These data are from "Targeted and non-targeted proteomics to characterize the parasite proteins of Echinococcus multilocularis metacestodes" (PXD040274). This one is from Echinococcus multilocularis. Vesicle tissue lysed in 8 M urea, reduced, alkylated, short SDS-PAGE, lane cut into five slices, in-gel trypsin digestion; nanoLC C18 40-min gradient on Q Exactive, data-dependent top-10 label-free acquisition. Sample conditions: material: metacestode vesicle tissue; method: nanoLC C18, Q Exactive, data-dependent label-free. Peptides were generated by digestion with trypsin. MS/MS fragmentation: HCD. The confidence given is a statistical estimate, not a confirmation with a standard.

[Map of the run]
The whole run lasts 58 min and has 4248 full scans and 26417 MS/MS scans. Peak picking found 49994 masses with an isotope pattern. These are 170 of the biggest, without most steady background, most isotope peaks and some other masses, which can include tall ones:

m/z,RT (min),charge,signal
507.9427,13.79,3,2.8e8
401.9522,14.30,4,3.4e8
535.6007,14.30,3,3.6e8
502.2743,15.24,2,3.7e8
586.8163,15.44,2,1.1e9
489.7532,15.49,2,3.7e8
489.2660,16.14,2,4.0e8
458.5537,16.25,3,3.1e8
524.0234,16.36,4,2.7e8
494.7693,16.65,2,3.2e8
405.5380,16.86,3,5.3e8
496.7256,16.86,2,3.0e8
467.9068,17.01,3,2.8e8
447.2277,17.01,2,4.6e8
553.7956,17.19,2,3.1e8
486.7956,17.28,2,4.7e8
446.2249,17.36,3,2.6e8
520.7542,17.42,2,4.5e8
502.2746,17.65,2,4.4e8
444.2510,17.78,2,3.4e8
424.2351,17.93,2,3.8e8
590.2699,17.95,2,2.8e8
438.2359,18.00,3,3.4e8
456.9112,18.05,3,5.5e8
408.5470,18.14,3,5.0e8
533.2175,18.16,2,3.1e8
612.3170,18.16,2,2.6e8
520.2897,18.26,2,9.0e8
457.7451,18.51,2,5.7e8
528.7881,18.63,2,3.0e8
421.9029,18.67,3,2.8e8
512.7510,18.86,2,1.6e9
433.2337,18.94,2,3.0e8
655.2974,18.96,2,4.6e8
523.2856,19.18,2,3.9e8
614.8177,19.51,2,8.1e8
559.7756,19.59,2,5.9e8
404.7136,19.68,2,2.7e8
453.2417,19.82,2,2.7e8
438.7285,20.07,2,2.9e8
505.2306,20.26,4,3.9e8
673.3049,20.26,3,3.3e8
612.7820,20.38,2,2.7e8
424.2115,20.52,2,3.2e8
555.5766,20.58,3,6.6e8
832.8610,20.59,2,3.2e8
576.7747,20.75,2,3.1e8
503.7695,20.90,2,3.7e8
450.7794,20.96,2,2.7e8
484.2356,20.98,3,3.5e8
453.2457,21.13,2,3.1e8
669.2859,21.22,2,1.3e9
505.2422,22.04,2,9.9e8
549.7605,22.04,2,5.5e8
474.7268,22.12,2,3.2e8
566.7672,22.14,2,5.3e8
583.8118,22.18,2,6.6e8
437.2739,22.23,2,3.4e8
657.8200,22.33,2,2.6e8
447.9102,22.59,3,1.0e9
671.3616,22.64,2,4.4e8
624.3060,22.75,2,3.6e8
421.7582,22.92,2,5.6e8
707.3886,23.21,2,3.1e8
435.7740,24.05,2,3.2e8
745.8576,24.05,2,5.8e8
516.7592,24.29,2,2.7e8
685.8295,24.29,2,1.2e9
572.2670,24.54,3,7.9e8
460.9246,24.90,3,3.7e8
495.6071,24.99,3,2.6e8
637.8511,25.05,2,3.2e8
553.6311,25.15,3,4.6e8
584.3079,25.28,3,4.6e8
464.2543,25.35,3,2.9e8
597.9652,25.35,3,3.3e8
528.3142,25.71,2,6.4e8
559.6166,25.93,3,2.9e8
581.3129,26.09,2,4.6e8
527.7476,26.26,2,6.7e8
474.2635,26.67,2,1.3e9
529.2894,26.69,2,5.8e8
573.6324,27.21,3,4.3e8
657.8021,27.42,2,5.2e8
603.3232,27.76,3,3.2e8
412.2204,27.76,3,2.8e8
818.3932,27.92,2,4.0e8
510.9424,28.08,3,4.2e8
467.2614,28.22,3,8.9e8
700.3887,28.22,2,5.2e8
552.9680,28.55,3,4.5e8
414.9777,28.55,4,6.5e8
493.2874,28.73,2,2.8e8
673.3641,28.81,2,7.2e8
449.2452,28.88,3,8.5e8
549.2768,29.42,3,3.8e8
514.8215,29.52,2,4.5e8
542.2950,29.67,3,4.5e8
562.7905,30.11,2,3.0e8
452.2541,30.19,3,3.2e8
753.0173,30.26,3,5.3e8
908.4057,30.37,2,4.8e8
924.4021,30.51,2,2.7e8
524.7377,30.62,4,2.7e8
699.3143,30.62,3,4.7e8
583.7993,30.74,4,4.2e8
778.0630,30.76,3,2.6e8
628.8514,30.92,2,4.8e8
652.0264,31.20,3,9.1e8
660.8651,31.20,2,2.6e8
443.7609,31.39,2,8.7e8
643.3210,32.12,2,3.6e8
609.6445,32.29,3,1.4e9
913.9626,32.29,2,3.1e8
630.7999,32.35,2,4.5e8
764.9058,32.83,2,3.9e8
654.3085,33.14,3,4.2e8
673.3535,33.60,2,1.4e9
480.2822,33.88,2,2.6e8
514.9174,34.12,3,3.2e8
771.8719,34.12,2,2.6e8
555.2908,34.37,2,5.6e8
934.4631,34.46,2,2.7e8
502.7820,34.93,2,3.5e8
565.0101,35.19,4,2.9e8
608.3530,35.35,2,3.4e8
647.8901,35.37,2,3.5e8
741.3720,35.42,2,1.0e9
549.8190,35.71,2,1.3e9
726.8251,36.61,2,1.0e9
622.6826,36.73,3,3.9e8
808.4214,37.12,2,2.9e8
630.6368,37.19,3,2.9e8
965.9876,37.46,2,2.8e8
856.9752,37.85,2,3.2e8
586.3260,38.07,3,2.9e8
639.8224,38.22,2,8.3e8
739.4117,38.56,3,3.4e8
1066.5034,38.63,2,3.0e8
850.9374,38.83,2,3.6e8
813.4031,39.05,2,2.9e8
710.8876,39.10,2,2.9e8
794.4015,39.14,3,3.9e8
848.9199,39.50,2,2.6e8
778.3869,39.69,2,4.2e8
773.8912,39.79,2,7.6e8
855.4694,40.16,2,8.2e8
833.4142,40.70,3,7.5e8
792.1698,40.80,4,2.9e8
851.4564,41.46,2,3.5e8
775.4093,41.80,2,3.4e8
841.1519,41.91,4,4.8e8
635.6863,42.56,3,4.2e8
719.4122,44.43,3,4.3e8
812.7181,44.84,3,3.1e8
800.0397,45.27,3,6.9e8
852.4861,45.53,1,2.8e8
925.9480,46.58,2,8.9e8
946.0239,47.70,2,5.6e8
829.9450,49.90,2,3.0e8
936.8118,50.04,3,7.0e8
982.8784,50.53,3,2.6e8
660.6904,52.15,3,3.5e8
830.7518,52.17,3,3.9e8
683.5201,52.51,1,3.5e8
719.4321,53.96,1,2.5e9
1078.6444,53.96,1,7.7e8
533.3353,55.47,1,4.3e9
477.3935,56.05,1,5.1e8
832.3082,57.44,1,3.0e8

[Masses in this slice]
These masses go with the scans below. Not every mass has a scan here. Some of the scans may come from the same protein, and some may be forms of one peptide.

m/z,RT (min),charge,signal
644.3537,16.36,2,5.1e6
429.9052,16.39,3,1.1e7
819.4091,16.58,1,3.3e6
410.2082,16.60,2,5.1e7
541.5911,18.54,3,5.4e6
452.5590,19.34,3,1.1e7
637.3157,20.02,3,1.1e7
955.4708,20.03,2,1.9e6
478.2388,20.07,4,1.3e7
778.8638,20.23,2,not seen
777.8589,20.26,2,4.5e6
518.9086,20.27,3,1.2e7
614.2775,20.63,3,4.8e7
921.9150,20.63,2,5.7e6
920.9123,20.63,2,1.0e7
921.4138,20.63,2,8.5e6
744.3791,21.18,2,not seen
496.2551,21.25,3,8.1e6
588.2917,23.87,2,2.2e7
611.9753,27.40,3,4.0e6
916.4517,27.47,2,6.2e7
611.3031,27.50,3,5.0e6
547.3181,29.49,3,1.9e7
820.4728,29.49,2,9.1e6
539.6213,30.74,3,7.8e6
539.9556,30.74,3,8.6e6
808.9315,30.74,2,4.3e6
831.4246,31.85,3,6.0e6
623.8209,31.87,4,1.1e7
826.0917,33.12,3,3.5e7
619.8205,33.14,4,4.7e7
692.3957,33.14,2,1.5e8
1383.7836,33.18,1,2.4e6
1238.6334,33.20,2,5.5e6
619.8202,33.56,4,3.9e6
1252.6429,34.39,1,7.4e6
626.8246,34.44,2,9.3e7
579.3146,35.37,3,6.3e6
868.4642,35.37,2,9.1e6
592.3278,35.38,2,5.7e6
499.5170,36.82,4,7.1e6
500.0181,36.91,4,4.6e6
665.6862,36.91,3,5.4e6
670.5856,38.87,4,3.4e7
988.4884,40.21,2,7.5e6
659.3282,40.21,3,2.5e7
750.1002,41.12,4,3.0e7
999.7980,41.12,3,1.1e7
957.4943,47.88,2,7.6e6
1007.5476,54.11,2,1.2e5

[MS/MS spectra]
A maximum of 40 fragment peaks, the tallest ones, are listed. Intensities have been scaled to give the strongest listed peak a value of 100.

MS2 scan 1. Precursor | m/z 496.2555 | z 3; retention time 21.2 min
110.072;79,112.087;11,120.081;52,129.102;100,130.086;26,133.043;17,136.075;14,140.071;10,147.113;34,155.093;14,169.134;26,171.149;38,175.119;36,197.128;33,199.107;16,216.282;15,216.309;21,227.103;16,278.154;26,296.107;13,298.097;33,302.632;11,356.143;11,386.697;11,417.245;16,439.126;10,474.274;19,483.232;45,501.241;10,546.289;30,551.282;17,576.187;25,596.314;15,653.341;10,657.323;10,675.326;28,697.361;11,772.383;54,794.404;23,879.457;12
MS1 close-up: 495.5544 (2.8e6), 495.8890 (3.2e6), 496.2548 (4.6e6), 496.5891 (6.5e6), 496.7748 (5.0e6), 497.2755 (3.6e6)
Sequence: ETNRLTPEEIER
Match confidence: firm, 99%
Not ruled out: none
Fragment assignments: 112.087 is immonium R-NH3 | 175.119 is y1 | 356.143 is PEE internal | 386.697 is y6++ | 417.245 is y3 | 483.232 is b4-H2O | 501.241 is b4 | 546.289 is y4 | 596.314 is b5-H2O | 657.323 is y5-H2O | 675.326 is y5 | 697.361 is b6-H2O | 772.383 is y6 | 794.404 is b7-H2O

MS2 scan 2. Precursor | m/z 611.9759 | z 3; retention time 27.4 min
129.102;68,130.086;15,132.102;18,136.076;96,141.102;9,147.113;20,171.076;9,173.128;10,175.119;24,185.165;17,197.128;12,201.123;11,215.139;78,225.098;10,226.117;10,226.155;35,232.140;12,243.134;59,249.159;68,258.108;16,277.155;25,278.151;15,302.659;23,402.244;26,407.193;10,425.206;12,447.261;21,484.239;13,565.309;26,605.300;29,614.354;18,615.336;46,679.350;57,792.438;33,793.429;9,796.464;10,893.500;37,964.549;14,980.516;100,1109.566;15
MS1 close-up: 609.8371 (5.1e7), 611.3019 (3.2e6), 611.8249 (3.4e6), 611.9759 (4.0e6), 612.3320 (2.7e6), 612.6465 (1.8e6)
Sequence: LYEGAAPPTESTPKEEL as its M+2 isotope
Match confidence: fair, 70%
Not ruled out: HSSLMSTPEHLPQLEK (speculative, 5%); anything else (speculative, 25%)
Different peptides fit this precursor.
Fragment assignments for the leading candidate: 132.102 is y1 | 136.076 is immonium Y | 243.134 is y2-H2O | 249.159 is a2 | 258.108 is EGA internal | 277.155 is b2 | 425.206 is PPTE internal | 484.239 is PKEE internal | 605.300 is b6 | 615.336 is y5

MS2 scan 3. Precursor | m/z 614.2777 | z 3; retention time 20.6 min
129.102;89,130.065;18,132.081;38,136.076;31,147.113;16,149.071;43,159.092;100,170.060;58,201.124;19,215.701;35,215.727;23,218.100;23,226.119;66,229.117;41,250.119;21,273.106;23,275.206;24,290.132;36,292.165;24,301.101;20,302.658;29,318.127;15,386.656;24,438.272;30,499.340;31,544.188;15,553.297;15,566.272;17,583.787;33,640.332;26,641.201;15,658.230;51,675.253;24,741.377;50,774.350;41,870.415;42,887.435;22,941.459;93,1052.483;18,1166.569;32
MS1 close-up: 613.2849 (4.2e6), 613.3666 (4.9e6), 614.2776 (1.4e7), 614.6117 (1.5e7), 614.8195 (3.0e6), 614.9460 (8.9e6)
Sequence: WMENNPQAETSDYKK
Match confidence: firm, 99%
Not ruled out: none
Fragment assignments: 129.102 is y1-H2O | 136.076 is immonium Y | 147.113 is y1 | 159.092 is immonium W | 226.119 is PQ internal | 275.206 is y2 | 290.132 is a2 | 292.165 is YK internal | 318.127 is b2 | 438.272 is y3 | 544.188 is b4-NH3 | 553.297 is y4 | 583.787 is y10++ | 640.332 is y5 | 658.230 is b5-NH3 | 675.253 is b5 | 741.377 is y6 | 870.415 is y7 | 941.459 is y8 | 1052.483 is y9-NH3 | 1166.569 is y10

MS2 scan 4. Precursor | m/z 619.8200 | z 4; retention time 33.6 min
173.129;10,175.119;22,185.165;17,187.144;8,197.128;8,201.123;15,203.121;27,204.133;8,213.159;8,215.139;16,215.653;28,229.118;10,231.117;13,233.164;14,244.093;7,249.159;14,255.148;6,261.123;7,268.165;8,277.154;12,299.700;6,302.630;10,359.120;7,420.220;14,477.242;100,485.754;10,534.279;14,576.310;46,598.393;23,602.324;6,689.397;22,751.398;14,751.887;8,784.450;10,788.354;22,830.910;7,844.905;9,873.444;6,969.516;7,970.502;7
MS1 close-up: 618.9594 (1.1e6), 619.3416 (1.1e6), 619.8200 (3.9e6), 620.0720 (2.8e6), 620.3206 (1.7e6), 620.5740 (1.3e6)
Sequence: VMEDSGLKKEDIDDIVLVGGSTR
Match confidence: good, 90%
Not ruled out: none
Fragment assignments: 175.119 is y1 | 185.165 is IV-CO internal | 201.123 is DI-CO internal | 203.121 is a2 | 213.159 is IV internal | 229.118 is DI internal | 231.117 is b2 | 420.220 is y4 | 477.242 is y5 | 485.754 is b9-H2O++ | 576.310 is y6 | 689.397 is y7 | 844.905 is b15++ | 970.502 is b9-H2O

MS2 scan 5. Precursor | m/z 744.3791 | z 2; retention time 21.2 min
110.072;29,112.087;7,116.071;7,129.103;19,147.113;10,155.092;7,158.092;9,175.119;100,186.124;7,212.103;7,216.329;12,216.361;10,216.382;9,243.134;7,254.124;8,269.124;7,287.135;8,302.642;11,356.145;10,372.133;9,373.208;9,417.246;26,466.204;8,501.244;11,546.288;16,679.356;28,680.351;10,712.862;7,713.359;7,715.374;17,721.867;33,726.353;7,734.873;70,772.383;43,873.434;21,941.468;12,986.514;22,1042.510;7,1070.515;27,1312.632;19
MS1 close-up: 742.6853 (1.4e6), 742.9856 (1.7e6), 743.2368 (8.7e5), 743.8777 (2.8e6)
Sequence: ETNRLTPEEIER as its M+1 isotope
Match confidence: firm, 99%
Not ruled out: none
Fragment assignments: 112.087 is immonium R-NH3 | 158.092 is y1-NH3 | 175.119 is y1 | 243.134 is EI internal | 287.135 is y2-NH3 | 356.145 is PEE internal | 417.246 is y3 | 501.244 is b4 | 546.288 is y4 | 679.356 is y11++ | 715.374 is b6 | 734.873 is precursor-H2O++ | 772.383 is y6 | 873.434 is y7 | 941.468 is b8 | 986.514 is y8 | 1042.510 is a9 | 1070.515 is b9 | 1312.632 is b11

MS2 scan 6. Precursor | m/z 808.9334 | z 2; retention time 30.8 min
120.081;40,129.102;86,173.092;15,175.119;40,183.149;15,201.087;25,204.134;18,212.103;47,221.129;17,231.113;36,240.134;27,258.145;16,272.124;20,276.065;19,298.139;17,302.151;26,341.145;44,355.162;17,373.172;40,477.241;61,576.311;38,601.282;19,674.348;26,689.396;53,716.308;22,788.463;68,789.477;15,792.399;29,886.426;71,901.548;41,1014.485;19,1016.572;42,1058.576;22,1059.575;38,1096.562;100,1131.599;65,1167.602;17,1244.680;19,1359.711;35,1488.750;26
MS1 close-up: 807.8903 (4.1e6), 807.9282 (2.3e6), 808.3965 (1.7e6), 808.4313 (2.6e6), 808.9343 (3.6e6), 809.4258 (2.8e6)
Compared with scan 4, the neutral mass is about 859.40 Da lighter. Recurring here: that scan's y1, y5, y6 and y7.
Sequence: KEDIDDIVLVGGSTR
Match confidence: good, 90%
Not ruled out: none
Fragment assignments: 175.119 is y1 | 240.134 is b2-H2O | 258.145 is b2 | 355.162 is b3-H2O | 373.172 is b3 | 477.241 is y5 | 576.311 is y6 | 601.282 is b5 | 689.396 is y7 | 716.308 is b6 | 788.463 is y8 | 901.548 is y9 | 1016.572 is y10 | 1131.599 is y11 | 1244.680 is y12 | 1359.711 is y13 | 1488.750 is y14
Probably co-isolated: FTAEAPIPDEELQR (2+, m/z 808.40): 674.348 is y5 | 886.426 is y7 | 1096.562 is y9 | 1167.602 is y10

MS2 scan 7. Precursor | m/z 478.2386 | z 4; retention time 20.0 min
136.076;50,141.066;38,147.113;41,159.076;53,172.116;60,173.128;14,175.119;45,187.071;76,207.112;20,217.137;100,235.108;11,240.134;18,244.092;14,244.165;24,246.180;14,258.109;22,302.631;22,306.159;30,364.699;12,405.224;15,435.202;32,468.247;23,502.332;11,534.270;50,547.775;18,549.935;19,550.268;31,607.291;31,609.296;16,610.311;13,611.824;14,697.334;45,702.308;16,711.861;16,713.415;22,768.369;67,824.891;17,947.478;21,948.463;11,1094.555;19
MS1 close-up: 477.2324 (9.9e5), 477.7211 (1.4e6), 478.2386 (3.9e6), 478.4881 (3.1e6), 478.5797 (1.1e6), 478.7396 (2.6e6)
Sequence: MIQDAEKFSDQDKQVK
Match confidence: good, 90%
Not ruled out: none
Fragment assignments: 147.113 is y1 | 217.137 is a2 | 246.180 is y2 | 364.699 is y6-NH3++ | 502.332 is y4 | 547.775 is y9++ | 611.824 is y10++ | 711.861 is y12++ | 824.891 is y14-NH3++ | 947.478 is y8 | 1094.555 is y9

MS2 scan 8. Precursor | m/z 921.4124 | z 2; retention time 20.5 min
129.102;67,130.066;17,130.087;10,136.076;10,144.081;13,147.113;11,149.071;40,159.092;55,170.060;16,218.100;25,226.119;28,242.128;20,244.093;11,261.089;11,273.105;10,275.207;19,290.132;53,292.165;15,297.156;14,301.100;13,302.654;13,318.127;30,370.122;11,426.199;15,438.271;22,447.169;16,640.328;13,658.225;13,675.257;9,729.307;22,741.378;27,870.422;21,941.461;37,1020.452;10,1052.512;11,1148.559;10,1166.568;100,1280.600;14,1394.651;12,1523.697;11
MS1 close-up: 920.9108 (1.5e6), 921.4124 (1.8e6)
Sequence: WMENNPQAETSDYKK as its M+1 isotope
Match confidence: firm, 99%
Not ruled out: none
Fragment assignments: 129.102 is y1-H2O | 130.087 is y1-NH3 | 136.076 is immonium Y | 147.113 is y1 | 159.092 is immonium W | 226.119 is PQ internal | 244.093 is EN internal | 261.089 is ME internal | 275.207 is y2 | 290.132 is a2 | 292.165 is YK internal | 297.156 is PQA internal | 318.127 is b2 | 426.199 is PQAE internal | 438.271 is y3 | 447.169 is b3 | 640.328 is y5 | 658.225 is b5-NH3 | 675.257 is b5 | 741.378 is y6 | 870.422 is y7 | 941.461 is y8 | 1148.559 is y10-H2O | 1166.568 is y10 | 1280.600 is y11 | 1394.651 is y12 | 1523.697 is y13

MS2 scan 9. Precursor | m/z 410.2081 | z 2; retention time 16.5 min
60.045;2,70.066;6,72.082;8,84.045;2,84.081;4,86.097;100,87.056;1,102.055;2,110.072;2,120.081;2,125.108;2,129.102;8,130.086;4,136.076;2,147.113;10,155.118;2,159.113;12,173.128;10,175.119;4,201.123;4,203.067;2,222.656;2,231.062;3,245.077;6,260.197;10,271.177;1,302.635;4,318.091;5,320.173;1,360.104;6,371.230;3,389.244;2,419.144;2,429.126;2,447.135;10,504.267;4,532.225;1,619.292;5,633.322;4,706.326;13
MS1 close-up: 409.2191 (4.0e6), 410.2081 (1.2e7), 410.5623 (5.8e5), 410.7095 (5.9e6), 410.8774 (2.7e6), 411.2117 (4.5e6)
Sequence: LSDDEIK
Match confidence: firm, 99%
Not ruled out: none
Fragment assignments: 60.045 is immonium S | 84.045 is immonium E-H2O | 84.081 is immonium K-NH3 | 86.097 is immonium L/I | 102.055 is immonium E | 129.102 is y1-H2O | 130.086 is y1-NH3 | 147.113 is y1 | 173.128 is a2 | 201.123 is b2 | 203.067 is SD internal | 231.062 is DD internal | 245.077 is DE internal | 260.197 is y2 | 318.091 is SDD internal | 360.104 is DDE internal | 371.230 is y3-H2O | 389.244 is y3 | 447.135 is SDDE internal | 504.267 is y4 | 619.292 is y5 | 706.326 is y6

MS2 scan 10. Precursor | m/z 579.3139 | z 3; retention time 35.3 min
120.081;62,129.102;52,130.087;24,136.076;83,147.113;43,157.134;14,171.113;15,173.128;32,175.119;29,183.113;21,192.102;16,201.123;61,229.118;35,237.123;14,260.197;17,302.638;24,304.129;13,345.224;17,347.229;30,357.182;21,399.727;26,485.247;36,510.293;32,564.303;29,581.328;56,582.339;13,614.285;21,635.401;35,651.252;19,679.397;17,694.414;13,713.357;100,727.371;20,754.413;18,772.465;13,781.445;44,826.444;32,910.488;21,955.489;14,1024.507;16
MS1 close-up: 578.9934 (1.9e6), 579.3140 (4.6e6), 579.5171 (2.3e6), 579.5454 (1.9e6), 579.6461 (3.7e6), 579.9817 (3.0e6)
Sequence: VEVRNDLESLAYSIK
Match confidence: firm, 99%
Not ruled out: none
Fragment assignments: 129.102 is y1-H2O | 130.087 is y1-NH3 | 136.076 is immonium Y | 147.113 is y1 | 201.123 is a2 | 229.118 is b2 | 260.197 is y2 | 347.229 is y3 | 357.182 is b6++ | 485.247 is VRND internal | 510.293 is y4 | 564.303 is y5-NH3 | 581.328 is y5 | 694.414 is y6 | 713.357 is b6 | 754.413 is y13++ | 781.445 is y7 | 826.444 is b7 | 910.488 is y8 | 955.489 is b8 | 1024.507 is b9-H2O

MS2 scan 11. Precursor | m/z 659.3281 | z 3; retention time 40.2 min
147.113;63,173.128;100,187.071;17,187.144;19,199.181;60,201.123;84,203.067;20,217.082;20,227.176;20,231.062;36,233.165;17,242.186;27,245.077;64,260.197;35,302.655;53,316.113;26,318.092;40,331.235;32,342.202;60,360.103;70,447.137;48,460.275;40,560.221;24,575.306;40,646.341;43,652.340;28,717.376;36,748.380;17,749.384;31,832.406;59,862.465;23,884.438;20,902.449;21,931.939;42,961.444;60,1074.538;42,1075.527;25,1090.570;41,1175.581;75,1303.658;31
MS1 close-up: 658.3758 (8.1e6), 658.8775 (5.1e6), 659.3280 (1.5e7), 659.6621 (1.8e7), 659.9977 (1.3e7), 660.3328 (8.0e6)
Against scan 9, this peptide measures about 1156.56 Da heavier. The peaks in common include scan 9's b2, y1 and y2.
Sequence: LSDDEIKTIEDAADEAIK
Match confidence: firm, 99%
Not ruled out: none
Fragment assignments: 147.113 is y1 | 173.128 is a2 | 187.071 is DA internal | 201.123 is b2 | 203.067 is SD internal | 217.082 is DE-CO internal | 231.062 is DD internal | 242.186 is y2-H2O | 245.077 is DE internal | 260.197 is y2 | 316.113 is EDA internal | 318.092 is SDD internal | 331.235 is y3 | 360.103 is DDE internal | 447.137 is SDDE internal | 460.275 is y4 | 560.221 is b5 | 575.306 is y5 | 646.341 is y6 | 652.340 is y12++ | 717.376 is y7 | 832.406 is y8 | 884.438 is b8-H2O | 902.449 is b8 | 931.939 is y17++ | 961.444 is y9 | 1074.538 is y10 | 1175.581 is y11 | 1303.658 is y12

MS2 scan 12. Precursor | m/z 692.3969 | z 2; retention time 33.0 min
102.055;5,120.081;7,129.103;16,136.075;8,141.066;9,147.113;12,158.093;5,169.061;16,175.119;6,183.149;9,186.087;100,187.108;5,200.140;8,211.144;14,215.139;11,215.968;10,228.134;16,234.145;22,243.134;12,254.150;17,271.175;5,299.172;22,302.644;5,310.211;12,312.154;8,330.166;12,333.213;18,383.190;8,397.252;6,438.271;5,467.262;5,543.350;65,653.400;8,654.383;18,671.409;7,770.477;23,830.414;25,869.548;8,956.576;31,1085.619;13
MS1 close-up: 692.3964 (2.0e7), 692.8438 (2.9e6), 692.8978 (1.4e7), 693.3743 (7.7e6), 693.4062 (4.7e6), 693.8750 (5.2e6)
Sequence: ANLESVVQPIVSK
Match confidence: firm, 99%
Not ruled out: none
Fragment assignments: 102.055 is immonium E | 129.103 is y1-H2O | 147.113 is y1 | 158.093 is a2 | 169.061 is b2-NH3 | 183.149 is PI-CO internal | 186.087 is b2 | 187.108 is SV internal | 200.140 is NL-CO internal | 211.144 is PI internal | 215.139 is LE-CO internal | 228.134 is NL internal | 234.145 is y2 | 243.134 is LE internal | 271.175 is a3 | 299.172 is b3 | 310.211 is PIV internal | 312.154 is LES-H2O internal | 330.166 is LES internal | 333.213 is y3 | 438.271 is VQPI internal | 543.350 is y5 | 653.400 is y6-H2O | 654.383 is y6-NH3 | 671.409 is y6 | 770.477 is y7 | 869.548 is y8 | 956.576 is y9 | 1085.619 is y10

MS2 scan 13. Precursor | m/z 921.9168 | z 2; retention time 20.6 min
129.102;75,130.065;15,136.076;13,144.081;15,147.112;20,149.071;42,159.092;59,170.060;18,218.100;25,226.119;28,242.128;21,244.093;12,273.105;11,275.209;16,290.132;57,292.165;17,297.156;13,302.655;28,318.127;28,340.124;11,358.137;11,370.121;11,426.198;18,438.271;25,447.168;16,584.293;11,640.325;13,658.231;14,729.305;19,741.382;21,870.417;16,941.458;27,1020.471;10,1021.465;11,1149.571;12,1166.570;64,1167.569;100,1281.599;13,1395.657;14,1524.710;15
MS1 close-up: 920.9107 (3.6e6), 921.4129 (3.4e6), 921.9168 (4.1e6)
Sequence: WMENNPQAETSDYKK as its M+2 isotope
Match confidence: firm, 98%
Not ruled out: none
Fragment assignments: 129.102 is y1-H2O | 136.076 is immonium Y | 147.112 is y1 | 159.092 is immonium W | 226.119 is PQ internal | 244.093 is EN internal | 275.209 is y2 | 290.132 is a2 | 292.165 is YK internal | 297.156 is PQA internal | 318.127 is b2 | 340.124 is ENN-H2O internal | 358.137 is ENN internal | 426.198 is PQAE internal | 438.271 is y3 | 447.168 is b3 | 640.325 is y5 | 658.231 is b5-NH3 | 741.382 is y6 | 870.417 is y7 | 941.458 is y8 | 1166.570 is y10 | 1167.569 is y10 iso1

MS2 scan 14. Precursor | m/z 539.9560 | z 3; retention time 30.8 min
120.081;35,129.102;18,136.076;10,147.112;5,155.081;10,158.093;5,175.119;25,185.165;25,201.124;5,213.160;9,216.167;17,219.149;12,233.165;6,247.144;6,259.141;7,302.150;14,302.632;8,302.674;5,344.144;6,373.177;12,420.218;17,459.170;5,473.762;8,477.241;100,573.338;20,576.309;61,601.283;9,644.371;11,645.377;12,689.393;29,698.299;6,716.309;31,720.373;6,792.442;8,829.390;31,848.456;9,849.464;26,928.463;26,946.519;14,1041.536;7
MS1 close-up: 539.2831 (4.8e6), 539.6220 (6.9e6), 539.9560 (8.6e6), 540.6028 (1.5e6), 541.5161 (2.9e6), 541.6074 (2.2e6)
Sequence: KEDIDDIVLVGGSTR as its M+1 isotope
Match confidence: firm, 99%
Not ruled out: none
Fragment assignments: 158.093 is y1-NH3 | 175.119 is y1 | 185.165 is IV-CO internal | 213.160 is IV internal | 259.141 is y2-NH3 | 344.144 is DID internal | 420.218 is y4 | 459.170 is DIDD internal | 477.241 is y5 | 576.309 is y6 | 601.283 is b5 | 689.393 is y7 | 698.299 is b6-H2O | 716.309 is b6 | 829.390 is b7 | 928.463 is b8 | 1041.536 is b9

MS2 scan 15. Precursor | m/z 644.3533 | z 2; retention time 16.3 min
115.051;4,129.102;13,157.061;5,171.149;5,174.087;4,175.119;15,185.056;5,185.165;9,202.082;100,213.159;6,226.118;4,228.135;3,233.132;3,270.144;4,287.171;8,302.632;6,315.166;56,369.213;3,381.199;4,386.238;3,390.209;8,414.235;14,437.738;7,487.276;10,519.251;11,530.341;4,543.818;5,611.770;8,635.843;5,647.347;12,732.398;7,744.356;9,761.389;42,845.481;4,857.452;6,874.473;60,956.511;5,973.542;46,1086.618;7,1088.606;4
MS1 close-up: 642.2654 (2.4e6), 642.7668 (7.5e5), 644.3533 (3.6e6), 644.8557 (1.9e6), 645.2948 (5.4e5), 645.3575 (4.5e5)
Sequence: SNIVINKETNR
Match confidence: firm, 99%
Not ruled out: none
Fragment assignments: 174.087 is a2 | 175.119 is y1 | 185.056 is b2-NH3 | 185.165 is IV-CO internal | 202.082 is b2 | 213.159 is IV internal | 228.135 is NI internal | 287.171 is a3 | 315.166 is b3 | 381.199 is y6++ | 386.238 is a4 | 390.209 is y3 | 414.235 is b4 | 437.738 is y7++ | 487.276 is y8++ | 519.251 is y4 | 543.818 is y9++ | 635.843 is precursor-NH3++ | 647.347 is y5 | 744.356 is y6-NH3 | 761.389 is y6 | 857.452 is y7-NH3 | 874.473 is y7 | 956.511 is y8-NH3 | 973.542 is y8 | 1086.618 is y9

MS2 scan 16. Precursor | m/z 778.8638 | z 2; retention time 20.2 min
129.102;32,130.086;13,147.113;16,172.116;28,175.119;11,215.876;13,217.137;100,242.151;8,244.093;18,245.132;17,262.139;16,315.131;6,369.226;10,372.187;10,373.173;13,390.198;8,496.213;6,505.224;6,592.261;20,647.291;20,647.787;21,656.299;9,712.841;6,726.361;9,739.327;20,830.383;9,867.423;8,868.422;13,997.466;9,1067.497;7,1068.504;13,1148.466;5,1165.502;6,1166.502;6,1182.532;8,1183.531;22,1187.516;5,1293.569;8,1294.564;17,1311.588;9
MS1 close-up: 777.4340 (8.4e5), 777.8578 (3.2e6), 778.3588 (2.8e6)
Sequence: MIQDAEKFSDQDK as its M+2 isotope
Match confidence: fair, 70%
Not ruled out: MIQ[+0.9840]DAEKFSDQDK as its M+1 isotope (speculative, 30%)
Either deamidation, or the instrument picked a heavier isotope.
Fragment assignments for the leading candidate: 129.102 is y1-H2O | 130.086 is y1-NH3 | 147.113 is y1 | 217.137 is a2 | 242.151 is IQ internal | 244.093 is QD internal | 245.132 is b2 | 262.139 is y2 | 315.131 is QDA internal | 372.187 is y3-H2O | 373.173 is y3-NH3 | 390.198 is y3 | 505.224 is y4 | 592.261 is y5 | 647.291 is b11++ | 739.327 is y6 | 867.423 is y7 | 868.422 is y7 iso1 | 1067.497 is y9 | 1068.504 is y9 iso1 | 1165.502 is b10 | 1166.502 is b10 iso1 | 1182.532 is y10 | 1183.531 is y10 iso1 | 1293.569 is b11 | 1294.564 is b11 iso1

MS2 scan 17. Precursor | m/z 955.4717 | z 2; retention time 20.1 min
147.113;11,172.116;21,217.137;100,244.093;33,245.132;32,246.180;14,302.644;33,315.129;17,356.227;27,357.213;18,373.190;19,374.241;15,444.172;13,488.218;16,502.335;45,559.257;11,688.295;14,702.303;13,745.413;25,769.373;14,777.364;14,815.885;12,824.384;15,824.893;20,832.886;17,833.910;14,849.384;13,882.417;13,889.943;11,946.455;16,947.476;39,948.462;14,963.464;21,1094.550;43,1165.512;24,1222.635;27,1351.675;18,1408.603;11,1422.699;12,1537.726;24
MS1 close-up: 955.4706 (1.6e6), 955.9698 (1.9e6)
The same neutral mass as scan 7, in a different charge state and at about the same time. Shared peaks include that scan's y1, y2, y4, y8 and y9.
Sequence: MIQDAEKFSDQDKQVK
Match confidence: firm, 99%
Not ruled out: none
Fragment assignments: 147.113 is y1 | 217.137 is a2 | 244.093 is QD internal | 245.132 is b2 | 246.180 is y2 | 315.129 is QDA internal | 356.227 is y3-H2O | 357.213 is y3-NH3 | 373.190 is b3 | 374.241 is y3 | 444.172 is QDAE internal | 488.218 is b4 | 502.335 is y4 | 559.257 is b5 | 688.295 is b6 | 745.413 is y6 | 769.373 is y13++ | 824.384 is b14-NH3++ | 824.893 is y14-NH3++ | 832.886 is b14++ | 882.417 is b15++ | 889.943 is y15++ | 946.455 is precursor-H2O++ | 947.476 is y8 | 963.464 is b8 | 1094.550 is y9 | 1165.512 is b10 | 1222.635 is y10 | 1351.675 is y11 | 1408.603 is b12 | 1422.699 is y12 | 1537.726 is y13

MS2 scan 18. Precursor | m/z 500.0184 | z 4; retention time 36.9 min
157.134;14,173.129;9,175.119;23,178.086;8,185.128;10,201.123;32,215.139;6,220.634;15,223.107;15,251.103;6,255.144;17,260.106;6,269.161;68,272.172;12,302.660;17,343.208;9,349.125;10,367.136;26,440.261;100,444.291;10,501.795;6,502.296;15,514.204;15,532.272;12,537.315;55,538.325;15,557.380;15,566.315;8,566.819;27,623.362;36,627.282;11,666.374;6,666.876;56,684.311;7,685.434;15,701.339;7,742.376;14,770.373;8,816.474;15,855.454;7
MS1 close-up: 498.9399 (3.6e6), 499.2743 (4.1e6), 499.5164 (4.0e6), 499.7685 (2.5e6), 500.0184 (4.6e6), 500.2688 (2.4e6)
Sequence: DNHFLGKFDLTGIPPAPR as its M+2 isotope
Match confidence: firm, 99%
Not ruled out: none
Fragment assignments: 175.119 is y1 | 215.139 is LT internal | 220.634 is y4++ | 255.144 is y2-NH3 | 269.161 is y5++ | 272.172 is y2 | 343.208 is y3 | 349.125 is b3-H2O | 367.136 is b3 | 440.261 is y4 | 514.204 is b4 | 537.315 is y5 | 627.282 is b5 | 684.311 is b6

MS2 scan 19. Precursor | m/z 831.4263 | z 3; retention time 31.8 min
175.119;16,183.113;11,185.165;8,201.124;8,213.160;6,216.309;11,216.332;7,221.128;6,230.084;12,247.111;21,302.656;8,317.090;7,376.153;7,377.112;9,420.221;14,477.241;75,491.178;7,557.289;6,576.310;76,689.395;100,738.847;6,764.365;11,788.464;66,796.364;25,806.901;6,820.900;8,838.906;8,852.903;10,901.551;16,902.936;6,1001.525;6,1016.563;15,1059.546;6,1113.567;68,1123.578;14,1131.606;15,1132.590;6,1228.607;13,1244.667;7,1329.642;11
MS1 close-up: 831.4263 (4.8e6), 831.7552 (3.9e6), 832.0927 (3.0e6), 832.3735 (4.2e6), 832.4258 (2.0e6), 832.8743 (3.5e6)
Relative to scan 4, the neutral mass is about 16.01 Da heavier. Recurring here: scan 4's y1, y4, y5, y6 and y7. Shifted by that mass, divided by the ion's charge: scan 4's b15++ to 852.903.
Sequence: VM[+15.9949]EDSGLKKEDIDDIVLVGGSTR
Match confidence: firm, 99%
Not ruled out: none
Fragment assignments: 175.119 is y1 | 183.113 is b2-CH4SO | 185.165 is IV-CO internal | 213.160 is IV internal | 247.111 is b2 | 376.153 is b3 | 420.221 is y4 | 477.241 is y5 | 491.178 is b4 | 576.310 is y6 | 689.395 is y7 | 738.847 is b13++ | 788.464 is y8 | 796.364 is b14++ | 852.903 is b15++ | 901.551 is y9 | 1016.563 is y10 | 1123.578 is y21++ | 1131.606 is y11

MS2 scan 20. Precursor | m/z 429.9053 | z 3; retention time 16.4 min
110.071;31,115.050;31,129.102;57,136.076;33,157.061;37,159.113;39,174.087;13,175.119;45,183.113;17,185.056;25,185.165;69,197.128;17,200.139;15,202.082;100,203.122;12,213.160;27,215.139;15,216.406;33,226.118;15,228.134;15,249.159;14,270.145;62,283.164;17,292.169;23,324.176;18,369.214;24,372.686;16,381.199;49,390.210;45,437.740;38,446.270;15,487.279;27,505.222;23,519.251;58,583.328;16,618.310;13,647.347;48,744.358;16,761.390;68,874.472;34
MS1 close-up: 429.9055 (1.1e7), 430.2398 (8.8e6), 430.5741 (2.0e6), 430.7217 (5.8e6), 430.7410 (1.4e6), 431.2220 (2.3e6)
The same neutral mass as scan 15, in a different charge state and at about the same time. Shared peaks include scan 15's y3, y4, y5, y6, y6++, y7, y7++ and y8++.
Sequence: SNIVINKETNR
Match confidence: firm, 99%
Not ruled out: none
Fragment assignments: 174.087 is a2 | 175.119 is y1 | 185.056 is b2-NH3 | 185.165 is IV-CO internal | 200.139 is NI-CO internal | 202.082 is b2 | 213.160 is IV internal | 228.134 is NI internal | 324.176 is y5++ | 372.686 is y6-NH3++ | 381.199 is y6++ | 390.210 is y3 | 437.740 is y7++ | 487.279 is y8++ | 519.251 is y4 | 647.347 is y5 | 744.358 is y6-NH3 | 761.390 is y6 | 874.472 is y7

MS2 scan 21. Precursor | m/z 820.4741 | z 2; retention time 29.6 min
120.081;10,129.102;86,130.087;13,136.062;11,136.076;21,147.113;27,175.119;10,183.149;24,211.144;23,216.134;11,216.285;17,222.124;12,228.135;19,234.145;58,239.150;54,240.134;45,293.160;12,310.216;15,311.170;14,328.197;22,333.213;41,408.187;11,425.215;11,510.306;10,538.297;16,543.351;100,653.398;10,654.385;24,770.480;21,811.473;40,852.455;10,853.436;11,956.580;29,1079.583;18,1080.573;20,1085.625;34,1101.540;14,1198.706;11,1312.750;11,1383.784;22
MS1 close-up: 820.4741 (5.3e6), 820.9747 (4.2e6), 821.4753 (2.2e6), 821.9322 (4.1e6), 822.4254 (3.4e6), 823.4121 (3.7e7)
Compared with scan 12, the neutral mass is about 256.15 Da heavier. Shared peaks include scan 12's y1, y2, y3, y5, y7, y9 and y10.
Sequence: QKANLESVVQPIVSK
Match confidence: firm, 99%
Not ruled out: none
Fragment assignments: 129.102 is y1-H2O | 130.087 is y1-NH3 | 147.113 is y1 | 183.149 is PI-CO internal | 211.144 is PI internal | 216.134 is y2-H2O | 228.135 is NL internal | 234.145 is y2 | 239.150 is b2-H2O | 240.134 is b2-NH3 | 311.170 is b3-NH3 | 328.197 is b3 | 333.213 is y3 | 425.215 is b4-NH3 | 538.297 is b5-NH3 | 543.351 is y5 | 653.398 is y6-H2O | 654.385 is y6-NH3 | 770.480 is y7 | 811.473 is precursor-H2O++ | 852.455 is b8-H2O | 853.436 is b8-NH3 | 956.580 is y9 | 1079.583 is b10-H2O | 1080.573 is b10-NH3 | 1085.625 is y10 | 1198.706 is y11 | 1312.750 is y12 | 1383.784 is y13

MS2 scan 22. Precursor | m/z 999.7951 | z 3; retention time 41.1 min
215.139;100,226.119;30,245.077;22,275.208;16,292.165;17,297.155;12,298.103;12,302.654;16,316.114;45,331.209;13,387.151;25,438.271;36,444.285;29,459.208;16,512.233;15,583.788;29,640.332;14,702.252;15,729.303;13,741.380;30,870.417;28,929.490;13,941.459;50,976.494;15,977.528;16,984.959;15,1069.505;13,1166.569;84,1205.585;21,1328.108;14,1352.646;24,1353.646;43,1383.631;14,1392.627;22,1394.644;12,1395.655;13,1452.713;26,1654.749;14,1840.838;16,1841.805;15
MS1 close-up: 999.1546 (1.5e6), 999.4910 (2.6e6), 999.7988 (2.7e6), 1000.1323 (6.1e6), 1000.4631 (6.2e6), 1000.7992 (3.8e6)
Against scan 3, the neutral mass is about 1156.55 Da heavier. Recurring here: that scan's y2, y3, y5, y6, y7, y8, y10 and y10++.
Sequence: TIEDAADEAIKWMENNPQAETSDYKK
Match confidence: firm, 99%
Not ruled out: none
Fragment assignments: 215.139 is b2 | 226.119 is PQ internal | 245.077 is ED internal | 275.208 is y2 | 292.165 is YK internal | 297.155 is PQA internal | 298.103 is EDA-H2O internal | 316.114 is EDA internal | 387.151 is EDAA internal | 438.271 is y3 | 459.208 is b4 | 512.233 is b5-H2O | 583.788 is y10++ | 640.332 is y5 | 741.380 is y6 | 870.417 is y7 | 941.459 is y8 | 984.959 is y16++ | 1069.505 is y9 | 1166.569 is y10 | 1383.631 is y24-NH3++ | 1394.644 is y12 | 1395.655 is y12 iso1 | 1654.749 is y14 | 1840.838 is y15

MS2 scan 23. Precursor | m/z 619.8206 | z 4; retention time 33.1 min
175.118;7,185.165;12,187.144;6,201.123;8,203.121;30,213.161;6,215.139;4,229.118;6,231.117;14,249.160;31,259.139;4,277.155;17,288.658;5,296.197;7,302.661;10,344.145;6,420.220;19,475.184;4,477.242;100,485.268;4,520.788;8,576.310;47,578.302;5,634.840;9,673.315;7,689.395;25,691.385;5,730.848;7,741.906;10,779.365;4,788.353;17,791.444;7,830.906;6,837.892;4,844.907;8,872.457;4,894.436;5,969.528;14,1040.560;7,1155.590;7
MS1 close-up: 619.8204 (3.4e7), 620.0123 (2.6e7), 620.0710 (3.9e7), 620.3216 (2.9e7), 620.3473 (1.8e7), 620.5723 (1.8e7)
Same precursor as scan 4. Shared peaks include scan 4's b2, b15++, y1, y4, y5, y6 and y7.
Sequence: VMEDSGLKKEDIDDIVLVGGSTR
Match confidence: good, 90%
Not ruled out: none
Fragment assignments: 175.118 is y1 | 185.165 is IV-CO internal | 201.123 is DI-CO internal | 203.121 is a2 | 213.161 is IV internal | 229.118 is DI internal | 231.117 is b2 | 259.139 is y2-NH3 | 288.658 is y6++ | 344.145 is DID internal | 420.220 is y4 | 475.184 is b4 | 477.242 is y5 | 576.310 is y6 | 689.395 is y7 | 730.848 is b13++ | 779.365 is b14-H2O++ | 788.353 is b14++ | 844.907 is b15++ | 894.436 is b16++

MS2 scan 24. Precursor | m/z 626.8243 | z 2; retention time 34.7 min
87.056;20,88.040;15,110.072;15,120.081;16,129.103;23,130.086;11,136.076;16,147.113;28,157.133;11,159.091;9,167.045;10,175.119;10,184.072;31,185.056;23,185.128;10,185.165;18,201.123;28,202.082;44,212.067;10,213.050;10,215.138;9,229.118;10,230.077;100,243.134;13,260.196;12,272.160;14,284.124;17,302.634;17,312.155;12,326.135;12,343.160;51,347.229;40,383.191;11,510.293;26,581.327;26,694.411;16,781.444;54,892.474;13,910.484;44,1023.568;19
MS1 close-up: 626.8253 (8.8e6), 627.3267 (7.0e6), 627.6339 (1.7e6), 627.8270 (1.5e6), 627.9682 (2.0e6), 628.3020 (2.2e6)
Compared with scan 10, this peptide measures about 483.29 Da lighter. Shared peaks include scan 10's y1, y2, y3, y4, y5, y6, y7 and y8. Moved by the same mass: scan 10's b6 to 230.077 (b2 here), b7 to 343.160 (b3 here).
Sequence: NDLESLAYSIK
Match confidence: firm, 99%
Not ruled out: none
Fragment assignments: 87.056 is a1 | 88.040 is immonium D | 129.103 is y1-H2O | 130.086 is y1-NH3 | 136.076 is immonium Y | 147.113 is y1 | 157.133 is LA-CO internal | 185.128 is LA internal | 201.123 is SL internal | 202.082 is a2 | 212.067 is b2-H2O | 213.050 is b2-NH3 | 215.138 is LE-CO internal | 229.118 is DL internal | 230.077 is b2 | 243.134 is LE internal | 260.196 is y2 | 272.160 is SLA internal | 326.135 is b3-NH3 | 343.160 is b3 | 347.229 is y3 | 510.293 is y4 | 581.327 is y5 | 694.411 is y6 | 781.444 is y7 | 892.474 is y8-H2O | 910.484 is y8 | 1023.568 is y9

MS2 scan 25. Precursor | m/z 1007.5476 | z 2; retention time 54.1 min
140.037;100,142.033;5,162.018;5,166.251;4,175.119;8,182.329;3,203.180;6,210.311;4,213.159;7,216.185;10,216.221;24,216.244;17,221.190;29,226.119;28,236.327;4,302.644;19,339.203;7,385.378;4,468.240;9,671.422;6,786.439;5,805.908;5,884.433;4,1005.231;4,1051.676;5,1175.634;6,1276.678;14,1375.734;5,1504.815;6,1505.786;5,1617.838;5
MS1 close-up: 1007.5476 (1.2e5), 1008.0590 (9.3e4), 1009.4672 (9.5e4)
Sequence: GLPQ[+0.9840]IEVTFEIDVNGILR
Match confidence: fair, 75%
Not ruled out: GLPQIEVTFEIDVNGILR as its M+1 isotope (speculative, 15%)
Either deamidation, or the instrument picked a heavier isotope.
Fragment assignments for the leading candidate: 175.119 is y1 | 671.422 is y6 | 786.439 is y7 | 1175.634 is y10 | 1276.678 is y11 | 1375.734 is y12 | 1504.815 is y13

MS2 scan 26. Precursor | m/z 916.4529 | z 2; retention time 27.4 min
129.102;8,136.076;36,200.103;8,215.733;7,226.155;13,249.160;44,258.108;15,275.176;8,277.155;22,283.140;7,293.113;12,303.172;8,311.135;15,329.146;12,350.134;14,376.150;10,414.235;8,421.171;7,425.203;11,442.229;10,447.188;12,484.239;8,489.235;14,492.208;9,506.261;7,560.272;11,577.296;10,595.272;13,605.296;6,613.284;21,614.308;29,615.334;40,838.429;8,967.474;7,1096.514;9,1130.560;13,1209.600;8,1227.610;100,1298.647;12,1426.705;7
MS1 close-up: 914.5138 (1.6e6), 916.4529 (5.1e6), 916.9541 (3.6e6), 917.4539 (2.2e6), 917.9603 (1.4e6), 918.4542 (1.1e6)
Sequence: LYEGAAPPTESTPKEEL
Match confidence: good, 90%
Not ruled out: none
Fragment assignments: 136.076 is immonium Y | 200.103 is GAA internal | 226.155 is PK internal | 249.160 is a2 | 258.108 is EGA internal | 277.155 is b2 | 293.113 is YE internal | 329.146 is EGAA internal | 350.134 is YEG internal | 414.235 is STPK internal | 421.171 is YEGA internal | 425.203 is PPTE internal | 484.239 is PKEE internal | 577.296 is a6 | 605.296 is b6 | 613.284 is PPTEST internal | 614.308 is y11++ | 615.334 is y5 | 1130.560 is y10 | 1209.600 is y11-H2O | 1227.610 is y11 | 1298.647 is y12 | 1426.705 is y14

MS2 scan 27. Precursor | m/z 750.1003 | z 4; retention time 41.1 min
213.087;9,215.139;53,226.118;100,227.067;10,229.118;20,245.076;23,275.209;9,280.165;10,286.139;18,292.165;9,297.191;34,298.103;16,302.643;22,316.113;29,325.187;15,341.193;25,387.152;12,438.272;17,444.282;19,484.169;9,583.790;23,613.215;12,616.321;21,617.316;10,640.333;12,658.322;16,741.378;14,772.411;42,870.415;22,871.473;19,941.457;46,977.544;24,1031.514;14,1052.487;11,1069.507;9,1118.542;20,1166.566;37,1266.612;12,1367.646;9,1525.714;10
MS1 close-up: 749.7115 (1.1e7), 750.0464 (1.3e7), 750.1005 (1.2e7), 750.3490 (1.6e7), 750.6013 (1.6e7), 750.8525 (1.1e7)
Same neutral mass as scan 22, at another charge and at about the same time. Recurring here: that scan's y3, y5, y6, y7, y8, y9, y10 and y10++.
Sequence: TIEDAADEAIKWMENNPQAETSDYKK
Match confidence: good, 90%
Not ruled out: none
Fragment assignments: 215.139 is b2 | 275.209 is y2 | 298.103 is EDA-H2O internal | 316.113 is EDA internal | 387.152 is EDAA internal | 438.272 is y3 | 583.790 is y10++ | 640.333 is y5 | 741.378 is y6 | 870.415 is y7 | 941.457 is y8 | 1052.487 is y9-NH3 | 1069.507 is y9 | 1166.566 is y10
Probably co-isolated: GPAVGIDLGTTFSC[+57.0215]VGVFQHGK (3+, m/z 749.71): 226.118 is b3 | 325.187 is b4 | 341.193 is y3 | 616.321 is y5 | 772.411 is y7 | 871.473 is y8 | 1031.514 is y9 | 1118.542 is y10

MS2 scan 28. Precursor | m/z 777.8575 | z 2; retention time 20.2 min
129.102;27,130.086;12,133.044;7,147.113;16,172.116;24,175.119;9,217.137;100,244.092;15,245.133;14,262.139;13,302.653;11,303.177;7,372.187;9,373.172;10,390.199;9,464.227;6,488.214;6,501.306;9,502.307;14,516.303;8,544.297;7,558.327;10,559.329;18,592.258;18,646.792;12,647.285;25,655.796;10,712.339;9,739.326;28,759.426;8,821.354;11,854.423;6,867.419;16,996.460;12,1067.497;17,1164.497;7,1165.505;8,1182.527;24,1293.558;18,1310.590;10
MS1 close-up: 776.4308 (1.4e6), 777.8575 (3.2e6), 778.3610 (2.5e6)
Compared with scan 7, the neutral mass is about 355.22 Da lighter. Shared peaks include scan 7's y1. Shifted by that mass: scan 7's y8 to 592.258 (y5 here), y9 to 739.326 (y6 here).
Sequence: MIQDAEKFSDQDK
Match confidence: firm, 99%
Not ruled out: none
Fragment assignments: 129.102 is y1-H2O | 130.086 is y1-NH3 | 147.113 is y1 | 217.137 is a2 | 244.092 is QD internal | 245.133 is b2 | 262.139 is y2 | 372.187 is y3-H2O | 373.172 is y3-NH3 | 390.199 is y3 | 488.214 is b4 | 592.258 is y5 | 646.792 is y11-H2O++ | 647.285 is b11++ | 655.796 is y11++ | 712.339 is y12++ | 739.326 is y6 | 867.419 is y7 | 996.460 is y8 | 1067.497 is y9 | 1164.497 is y10-H2O | 1165.505 is b10 | 1182.527 is y10 | 1293.558 is b11 | 1310.590 is y11

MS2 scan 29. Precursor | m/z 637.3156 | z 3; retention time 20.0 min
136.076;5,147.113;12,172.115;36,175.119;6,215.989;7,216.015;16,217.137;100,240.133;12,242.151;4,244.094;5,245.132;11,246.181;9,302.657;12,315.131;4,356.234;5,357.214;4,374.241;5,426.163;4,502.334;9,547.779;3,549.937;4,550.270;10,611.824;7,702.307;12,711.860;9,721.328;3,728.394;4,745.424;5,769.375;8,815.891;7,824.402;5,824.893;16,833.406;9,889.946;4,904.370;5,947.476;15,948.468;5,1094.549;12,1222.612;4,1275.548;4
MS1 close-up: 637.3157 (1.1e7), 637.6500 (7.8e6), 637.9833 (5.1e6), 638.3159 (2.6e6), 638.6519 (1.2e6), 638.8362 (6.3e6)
The same neutral mass as scan 7, in a different charge state and at about the same time. Recurring here: that scan's y1, y2, y4, y8, y9, y9++, y10++ and y12++.
Sequence: MIQDAEKFSDQDKQVK
Match confidence: firm, 99%
Not ruled out: none
Fragment assignments: 147.113 is y1 | 217.137 is a2 | 242.151 is IQ internal | 244.094 is QD internal | 245.132 is b2 | 246.181 is y2 | 315.131 is QDA internal | 357.214 is y3-NH3 | 374.241 is y3 | 502.334 is y4 | 547.779 is y9++ | 611.824 is y10++ | 711.860 is y12++ | 728.394 is y6-NH3 | 745.424 is y6 | 769.375 is y13++ | 824.402 is y14-H2O++ | 824.893 is y14-NH3++ | 833.406 is y14++ | 889.946 is y15++ | 947.476 is y8 | 1094.549 is y9 | 1275.548 is b11-H2O

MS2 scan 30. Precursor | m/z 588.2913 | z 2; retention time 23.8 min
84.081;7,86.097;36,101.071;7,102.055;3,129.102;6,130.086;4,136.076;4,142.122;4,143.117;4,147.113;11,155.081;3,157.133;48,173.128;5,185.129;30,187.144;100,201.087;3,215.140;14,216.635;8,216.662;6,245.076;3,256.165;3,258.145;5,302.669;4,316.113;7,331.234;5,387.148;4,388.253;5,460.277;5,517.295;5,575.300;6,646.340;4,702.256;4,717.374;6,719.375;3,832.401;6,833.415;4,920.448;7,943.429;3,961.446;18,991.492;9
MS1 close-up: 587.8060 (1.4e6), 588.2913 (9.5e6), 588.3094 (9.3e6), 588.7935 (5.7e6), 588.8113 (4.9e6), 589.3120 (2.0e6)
Compared with scan 11, this peptide measures about 800.39 Da lighter. The peaks in common include that scan's y1, y3, y4, y5, y6, y7, y8 and y9.
Sequence: TIEDAADEAIK
Match confidence: firm, 99%
Not ruled out: none
Fragment assignments: 84.081 is immonium K-NH3 | 86.097 is immonium L/I | 102.055 is immonium E | 129.102 is y1-H2O | 130.086 is y1-NH3 | 147.113 is y1 | 187.144 is a2 | 201.087 is EA internal | 215.140 is b2 | 245.076 is ED internal | 316.113 is EDA internal | 331.234 is y3 | 387.148 is EDAA internal | 460.277 is y4 | 575.300 is y5 | 646.340 is y6 | 717.374 is y7 | 832.401 is y8 | 943.429 is y9-H2O | 961.446 is y9
Probably co-isolated: ALASNMAELQK (2+, m/z 588.31): 185.129 is b2 | 256.165 is b3 | 388.253 is y3 | 517.295 is y4 | 719.375 is y6 | 833.415 is y7 | 920.448 is y8 | 991.492 is y9

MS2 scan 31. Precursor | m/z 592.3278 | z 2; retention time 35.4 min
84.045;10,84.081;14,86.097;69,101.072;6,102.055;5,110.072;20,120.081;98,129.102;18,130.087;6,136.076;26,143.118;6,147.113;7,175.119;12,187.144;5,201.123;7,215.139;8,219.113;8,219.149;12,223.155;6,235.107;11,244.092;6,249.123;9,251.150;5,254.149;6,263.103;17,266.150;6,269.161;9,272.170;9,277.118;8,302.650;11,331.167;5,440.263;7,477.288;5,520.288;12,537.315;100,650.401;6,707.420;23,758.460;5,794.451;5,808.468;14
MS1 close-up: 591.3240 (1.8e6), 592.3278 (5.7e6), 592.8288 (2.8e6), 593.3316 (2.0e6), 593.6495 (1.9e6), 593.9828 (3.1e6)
Sequence: FDLTGIPPAPR
Match confidence: firm, 98%
Not ruled out: none
Fragment assignments: 86.097 is immonium L/I | 120.081 is immonium F | 175.119 is y1 | 187.144 is LT-CO internal | 215.139 is LT internal | 235.107 is a2 | 263.103 is b2 | 266.150 is PPA internal | 269.161 is y5++ | 272.170 is y2 | 440.263 is y4 | 520.288 is y5-NH3 | 537.315 is y5 | 650.401 is y6 | 707.420 is y7 | 808.468 is y8

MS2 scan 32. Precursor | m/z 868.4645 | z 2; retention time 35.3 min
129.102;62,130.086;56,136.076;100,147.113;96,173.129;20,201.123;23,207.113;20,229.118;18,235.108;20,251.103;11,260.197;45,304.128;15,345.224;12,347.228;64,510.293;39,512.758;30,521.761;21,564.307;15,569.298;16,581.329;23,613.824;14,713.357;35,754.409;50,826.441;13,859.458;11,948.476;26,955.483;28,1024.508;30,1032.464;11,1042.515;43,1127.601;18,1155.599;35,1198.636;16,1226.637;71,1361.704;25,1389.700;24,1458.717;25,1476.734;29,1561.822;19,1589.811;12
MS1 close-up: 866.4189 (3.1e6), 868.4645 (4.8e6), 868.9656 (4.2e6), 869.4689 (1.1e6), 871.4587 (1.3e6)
The same neutral mass as scan 10, in a different charge state and at about the same time. Recurring here: that scan's b7, b8, y1, y2, y3, y4, y5 and y13++.
Sequence: VEVRNDLESLAYSIK
Match confidence: firm, 99%
Not ruled out: none
Fragment assignments: 129.102 is y1-H2O | 130.086 is y1-NH3 | 136.076 is immonium Y | 147.113 is y1 | 201.123 is a2 | 207.113 is AY-CO internal | 229.118 is b2 | 235.108 is AY internal | 251.103 is YS internal | 260.197 is y2 | 347.228 is y3 | 510.293 is y4 | 512.758 is b9-H2O++ | 521.761 is b9++ | 564.307 is y5-NH3 | 569.298 is b10-H2O++ | 581.329 is y5 | 613.824 is b11++ | 713.357 is b6 | 754.409 is y13++ | 826.441 is b7 | 859.458 is precursor-H2O++ | 955.483 is b8 | 1024.508 is b9-H2O | 1042.515 is b9 | 1127.601 is a10 | 1155.599 is b10 | 1198.636 is a11 | 1226.637 is b11 | 1361.704 is a12 | 1389.700 is b12 | 1458.717 is b13-H2O | 1476.734 is b13 | 1561.822 is a14 | 1589.811 is b14

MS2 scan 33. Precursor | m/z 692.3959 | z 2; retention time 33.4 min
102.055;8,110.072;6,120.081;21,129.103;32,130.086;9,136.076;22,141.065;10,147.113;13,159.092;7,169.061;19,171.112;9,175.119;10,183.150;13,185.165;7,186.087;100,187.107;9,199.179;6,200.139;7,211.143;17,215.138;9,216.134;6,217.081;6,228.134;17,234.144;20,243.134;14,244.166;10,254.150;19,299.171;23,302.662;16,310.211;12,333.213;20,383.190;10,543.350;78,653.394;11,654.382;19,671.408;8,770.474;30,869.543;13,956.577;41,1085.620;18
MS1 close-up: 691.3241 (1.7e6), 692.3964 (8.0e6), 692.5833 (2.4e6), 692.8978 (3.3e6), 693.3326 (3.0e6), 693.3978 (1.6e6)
The same precursor as scan 12 and at about the same time. The peaks in common include that scan's y2, y3, y5, y6, y7, y8, y9 and y10.
Sequence: ANLESVVQPIVSK
Match confidence: firm, 99%
Not ruled out: none
Fragment assignments: 102.055 is immonium E | 129.103 is y1-H2O | 130.086 is y1-NH3 | 147.113 is y1 | 169.061 is b2-NH3 | 183.150 is PI-CO internal | 186.087 is b2 | 187.107 is SV internal | 200.139 is NL-CO internal | 211.143 is PI internal | 215.138 is LE-CO internal | 216.134 is y2-H2O | 217.081 is ES internal | 228.134 is NL internal | 234.144 is y2 | 243.134 is LE internal | 299.171 is b3 | 310.211 is PIV internal | 333.213 is y3 | 543.350 is y5 | 653.394 is y6-H2O | 654.382 is y6-NH3 | 671.408 is y6 | 770.474 is y7 | 869.543 is y8 | 956.577 is y9 | 1085.620 is y10

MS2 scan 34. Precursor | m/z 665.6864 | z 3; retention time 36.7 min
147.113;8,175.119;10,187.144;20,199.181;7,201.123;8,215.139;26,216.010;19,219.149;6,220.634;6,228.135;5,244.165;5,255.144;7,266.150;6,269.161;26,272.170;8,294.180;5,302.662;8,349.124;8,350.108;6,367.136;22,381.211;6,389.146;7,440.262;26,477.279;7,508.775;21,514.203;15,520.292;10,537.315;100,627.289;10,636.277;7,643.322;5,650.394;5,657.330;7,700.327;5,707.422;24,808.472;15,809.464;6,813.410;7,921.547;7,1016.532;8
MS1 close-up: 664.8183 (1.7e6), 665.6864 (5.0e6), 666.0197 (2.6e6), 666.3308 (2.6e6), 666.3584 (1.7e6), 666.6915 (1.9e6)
Against scan 31, this peptide measures about 811.40 Da heavier. The peaks in common include scan 31's y1, y2, y4, y5, y5++, y6, y7 and y8.
Sequence: DNHFLGKFDLTGIPPAPR
Match confidence: firm, 99%
Not ruled out: none
Fragment assignments: 175.119 is y1 | 187.144 is LT-CO internal | 215.139 is LT internal | 220.634 is y4++ | 255.144 is y2-NH3 | 266.150 is PPA internal | 269.161 is y5++ | 272.170 is y2 | 349.124 is b3-H2O | 350.108 is b3-NH3 | 367.136 is b3 | 440.262 is y4 | 514.203 is b4 | 520.292 is y5-NH3 | 537.315 is y5 | 627.289 is b5 | 650.394 is y6 | 707.422 is y7 | 808.472 is y8 | 921.547 is y9

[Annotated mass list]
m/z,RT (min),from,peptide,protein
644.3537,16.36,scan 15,SNIVINKETNR,GRP78
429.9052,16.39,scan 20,SNIVINKETNR,GRP78
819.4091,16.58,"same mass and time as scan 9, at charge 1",LSDDEIK,GRP78
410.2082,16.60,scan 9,LSDDEIK,GRP78
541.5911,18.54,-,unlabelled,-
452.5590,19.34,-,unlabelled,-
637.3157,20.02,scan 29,MIQDAEKFSDQDKQVK,GRP78
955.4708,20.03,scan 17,MIQDAEKFSDQDKQVK,GRP78
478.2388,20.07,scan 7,MIQDAEKFSDQDKQVK,GRP78
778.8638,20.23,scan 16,MIQDAEKFSDQDK as its M+2 isotope (uncertain),GRP78
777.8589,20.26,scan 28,MIQDAEKFSDQDK,GRP78
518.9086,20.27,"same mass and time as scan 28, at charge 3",MIQDAEKFSDQDK,GRP78
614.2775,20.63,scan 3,WMENNPQAETSDYKK,GRP78
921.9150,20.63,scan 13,WMENNPQAETSDYKK as its M+2 isotope,GRP78
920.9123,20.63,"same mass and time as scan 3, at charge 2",WMENNPQAETSDYKK,GRP78
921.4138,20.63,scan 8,WMENNPQAETSDYKK as its M+1 isotope,GRP78
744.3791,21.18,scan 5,ETNRLTPEEIER as its M+1 isotope,GRP78
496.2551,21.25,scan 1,ETNRLTPEEIER,GRP78
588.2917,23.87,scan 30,TIEDAADEAIK,GRP78
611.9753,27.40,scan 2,LYEGAAPPTESTPKEEL as its M+2 isotope (uncertain),"GRP78, if the peptide is right"
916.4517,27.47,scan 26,LYEGAAPPTESTPKEEL,GRP78
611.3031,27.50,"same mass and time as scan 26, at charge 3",LYEGAAPPTESTPKEEL,GRP78
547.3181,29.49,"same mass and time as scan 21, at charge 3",QKANLESVVQPIVSK,GRP78
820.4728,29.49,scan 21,QKANLESVVQPIVSK,GRP78
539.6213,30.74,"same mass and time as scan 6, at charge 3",KEDIDDIVLVGGSTR,GRP78
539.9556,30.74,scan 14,KEDIDDIVLVGGSTR as its M+1 isotope,GRP78
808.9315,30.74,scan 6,KEDIDDIVLVGGSTR,GRP78
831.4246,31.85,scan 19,VM[+15.9949]EDSGLKKEDIDDIVLVGGSTR,GRP78
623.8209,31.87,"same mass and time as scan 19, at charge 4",VM[+15.9949]EDSGLKKEDIDDIVLVGGSTR,GRP78
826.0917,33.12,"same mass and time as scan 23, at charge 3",VMEDSGLKKEDIDDIVLVGGSTR,GRP78
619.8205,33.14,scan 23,VMEDSGLKKEDIDDIVLVGGSTR,GRP78
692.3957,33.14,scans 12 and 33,ANLESVVQPIVSK,GRP78
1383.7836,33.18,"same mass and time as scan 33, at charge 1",ANLESVVQPIVSK,GRP78
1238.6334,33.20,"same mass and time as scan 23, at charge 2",VMEDSGLKKEDIDDIVLVGGSTR,GRP78
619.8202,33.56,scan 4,VMEDSGLKKEDIDDIVLVGGSTR,GRP78
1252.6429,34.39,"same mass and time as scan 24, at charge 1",NDLESLAYSIK,GRP78
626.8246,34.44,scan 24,NDLESLAYSIK,GRP78
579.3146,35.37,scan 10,VEVRNDLESLAYSIK,GRP78
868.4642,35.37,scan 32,VEVRNDLESLAYSIK,GRP78
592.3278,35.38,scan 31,FDLTGIPPAPR,GRP78
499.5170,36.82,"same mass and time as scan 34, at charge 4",DNHFLGKFDLTGIPPAPR,GRP78
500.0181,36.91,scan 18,DNHFLGKFDLTGIPPAPR as its M+2 isotope,GRP78
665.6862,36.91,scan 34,DNHFLGKFDLTGIPPAPR,GRP78
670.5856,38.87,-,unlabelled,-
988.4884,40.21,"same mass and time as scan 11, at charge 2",LSDDEIKTIEDAADEAIK,GRP78
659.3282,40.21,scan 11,LSDDEIKTIEDAADEAIK,GRP78
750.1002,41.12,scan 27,TIEDAADEAIKWMENNPQAETSDYKK,GRP78
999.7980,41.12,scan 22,TIEDAADEAIKWMENNPQAETSDYKK,GRP78
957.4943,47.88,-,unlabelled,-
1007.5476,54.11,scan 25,GLPQ[+0.9840]IEVTFEIDVNGILR (uncertain),GRP78

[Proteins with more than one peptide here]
- Scans 1, 3, 4, 5, 6, 7, 8, 9, 10, 11, 12, 13, 14, 15, 16, 17, 18, 19, 20, 21, 22, 23, 24, 25, 26, 27, 28, 29, 30, 31, 32, 33 and 34: 19 peptides of Endoplasmic reticulum chaperone BiP (GRP78, Q24895). These scans cover residues 344-366, 474-509, 521-555, 558-572 and 585-649 of its 649 residues. Scan 2 may belong here too.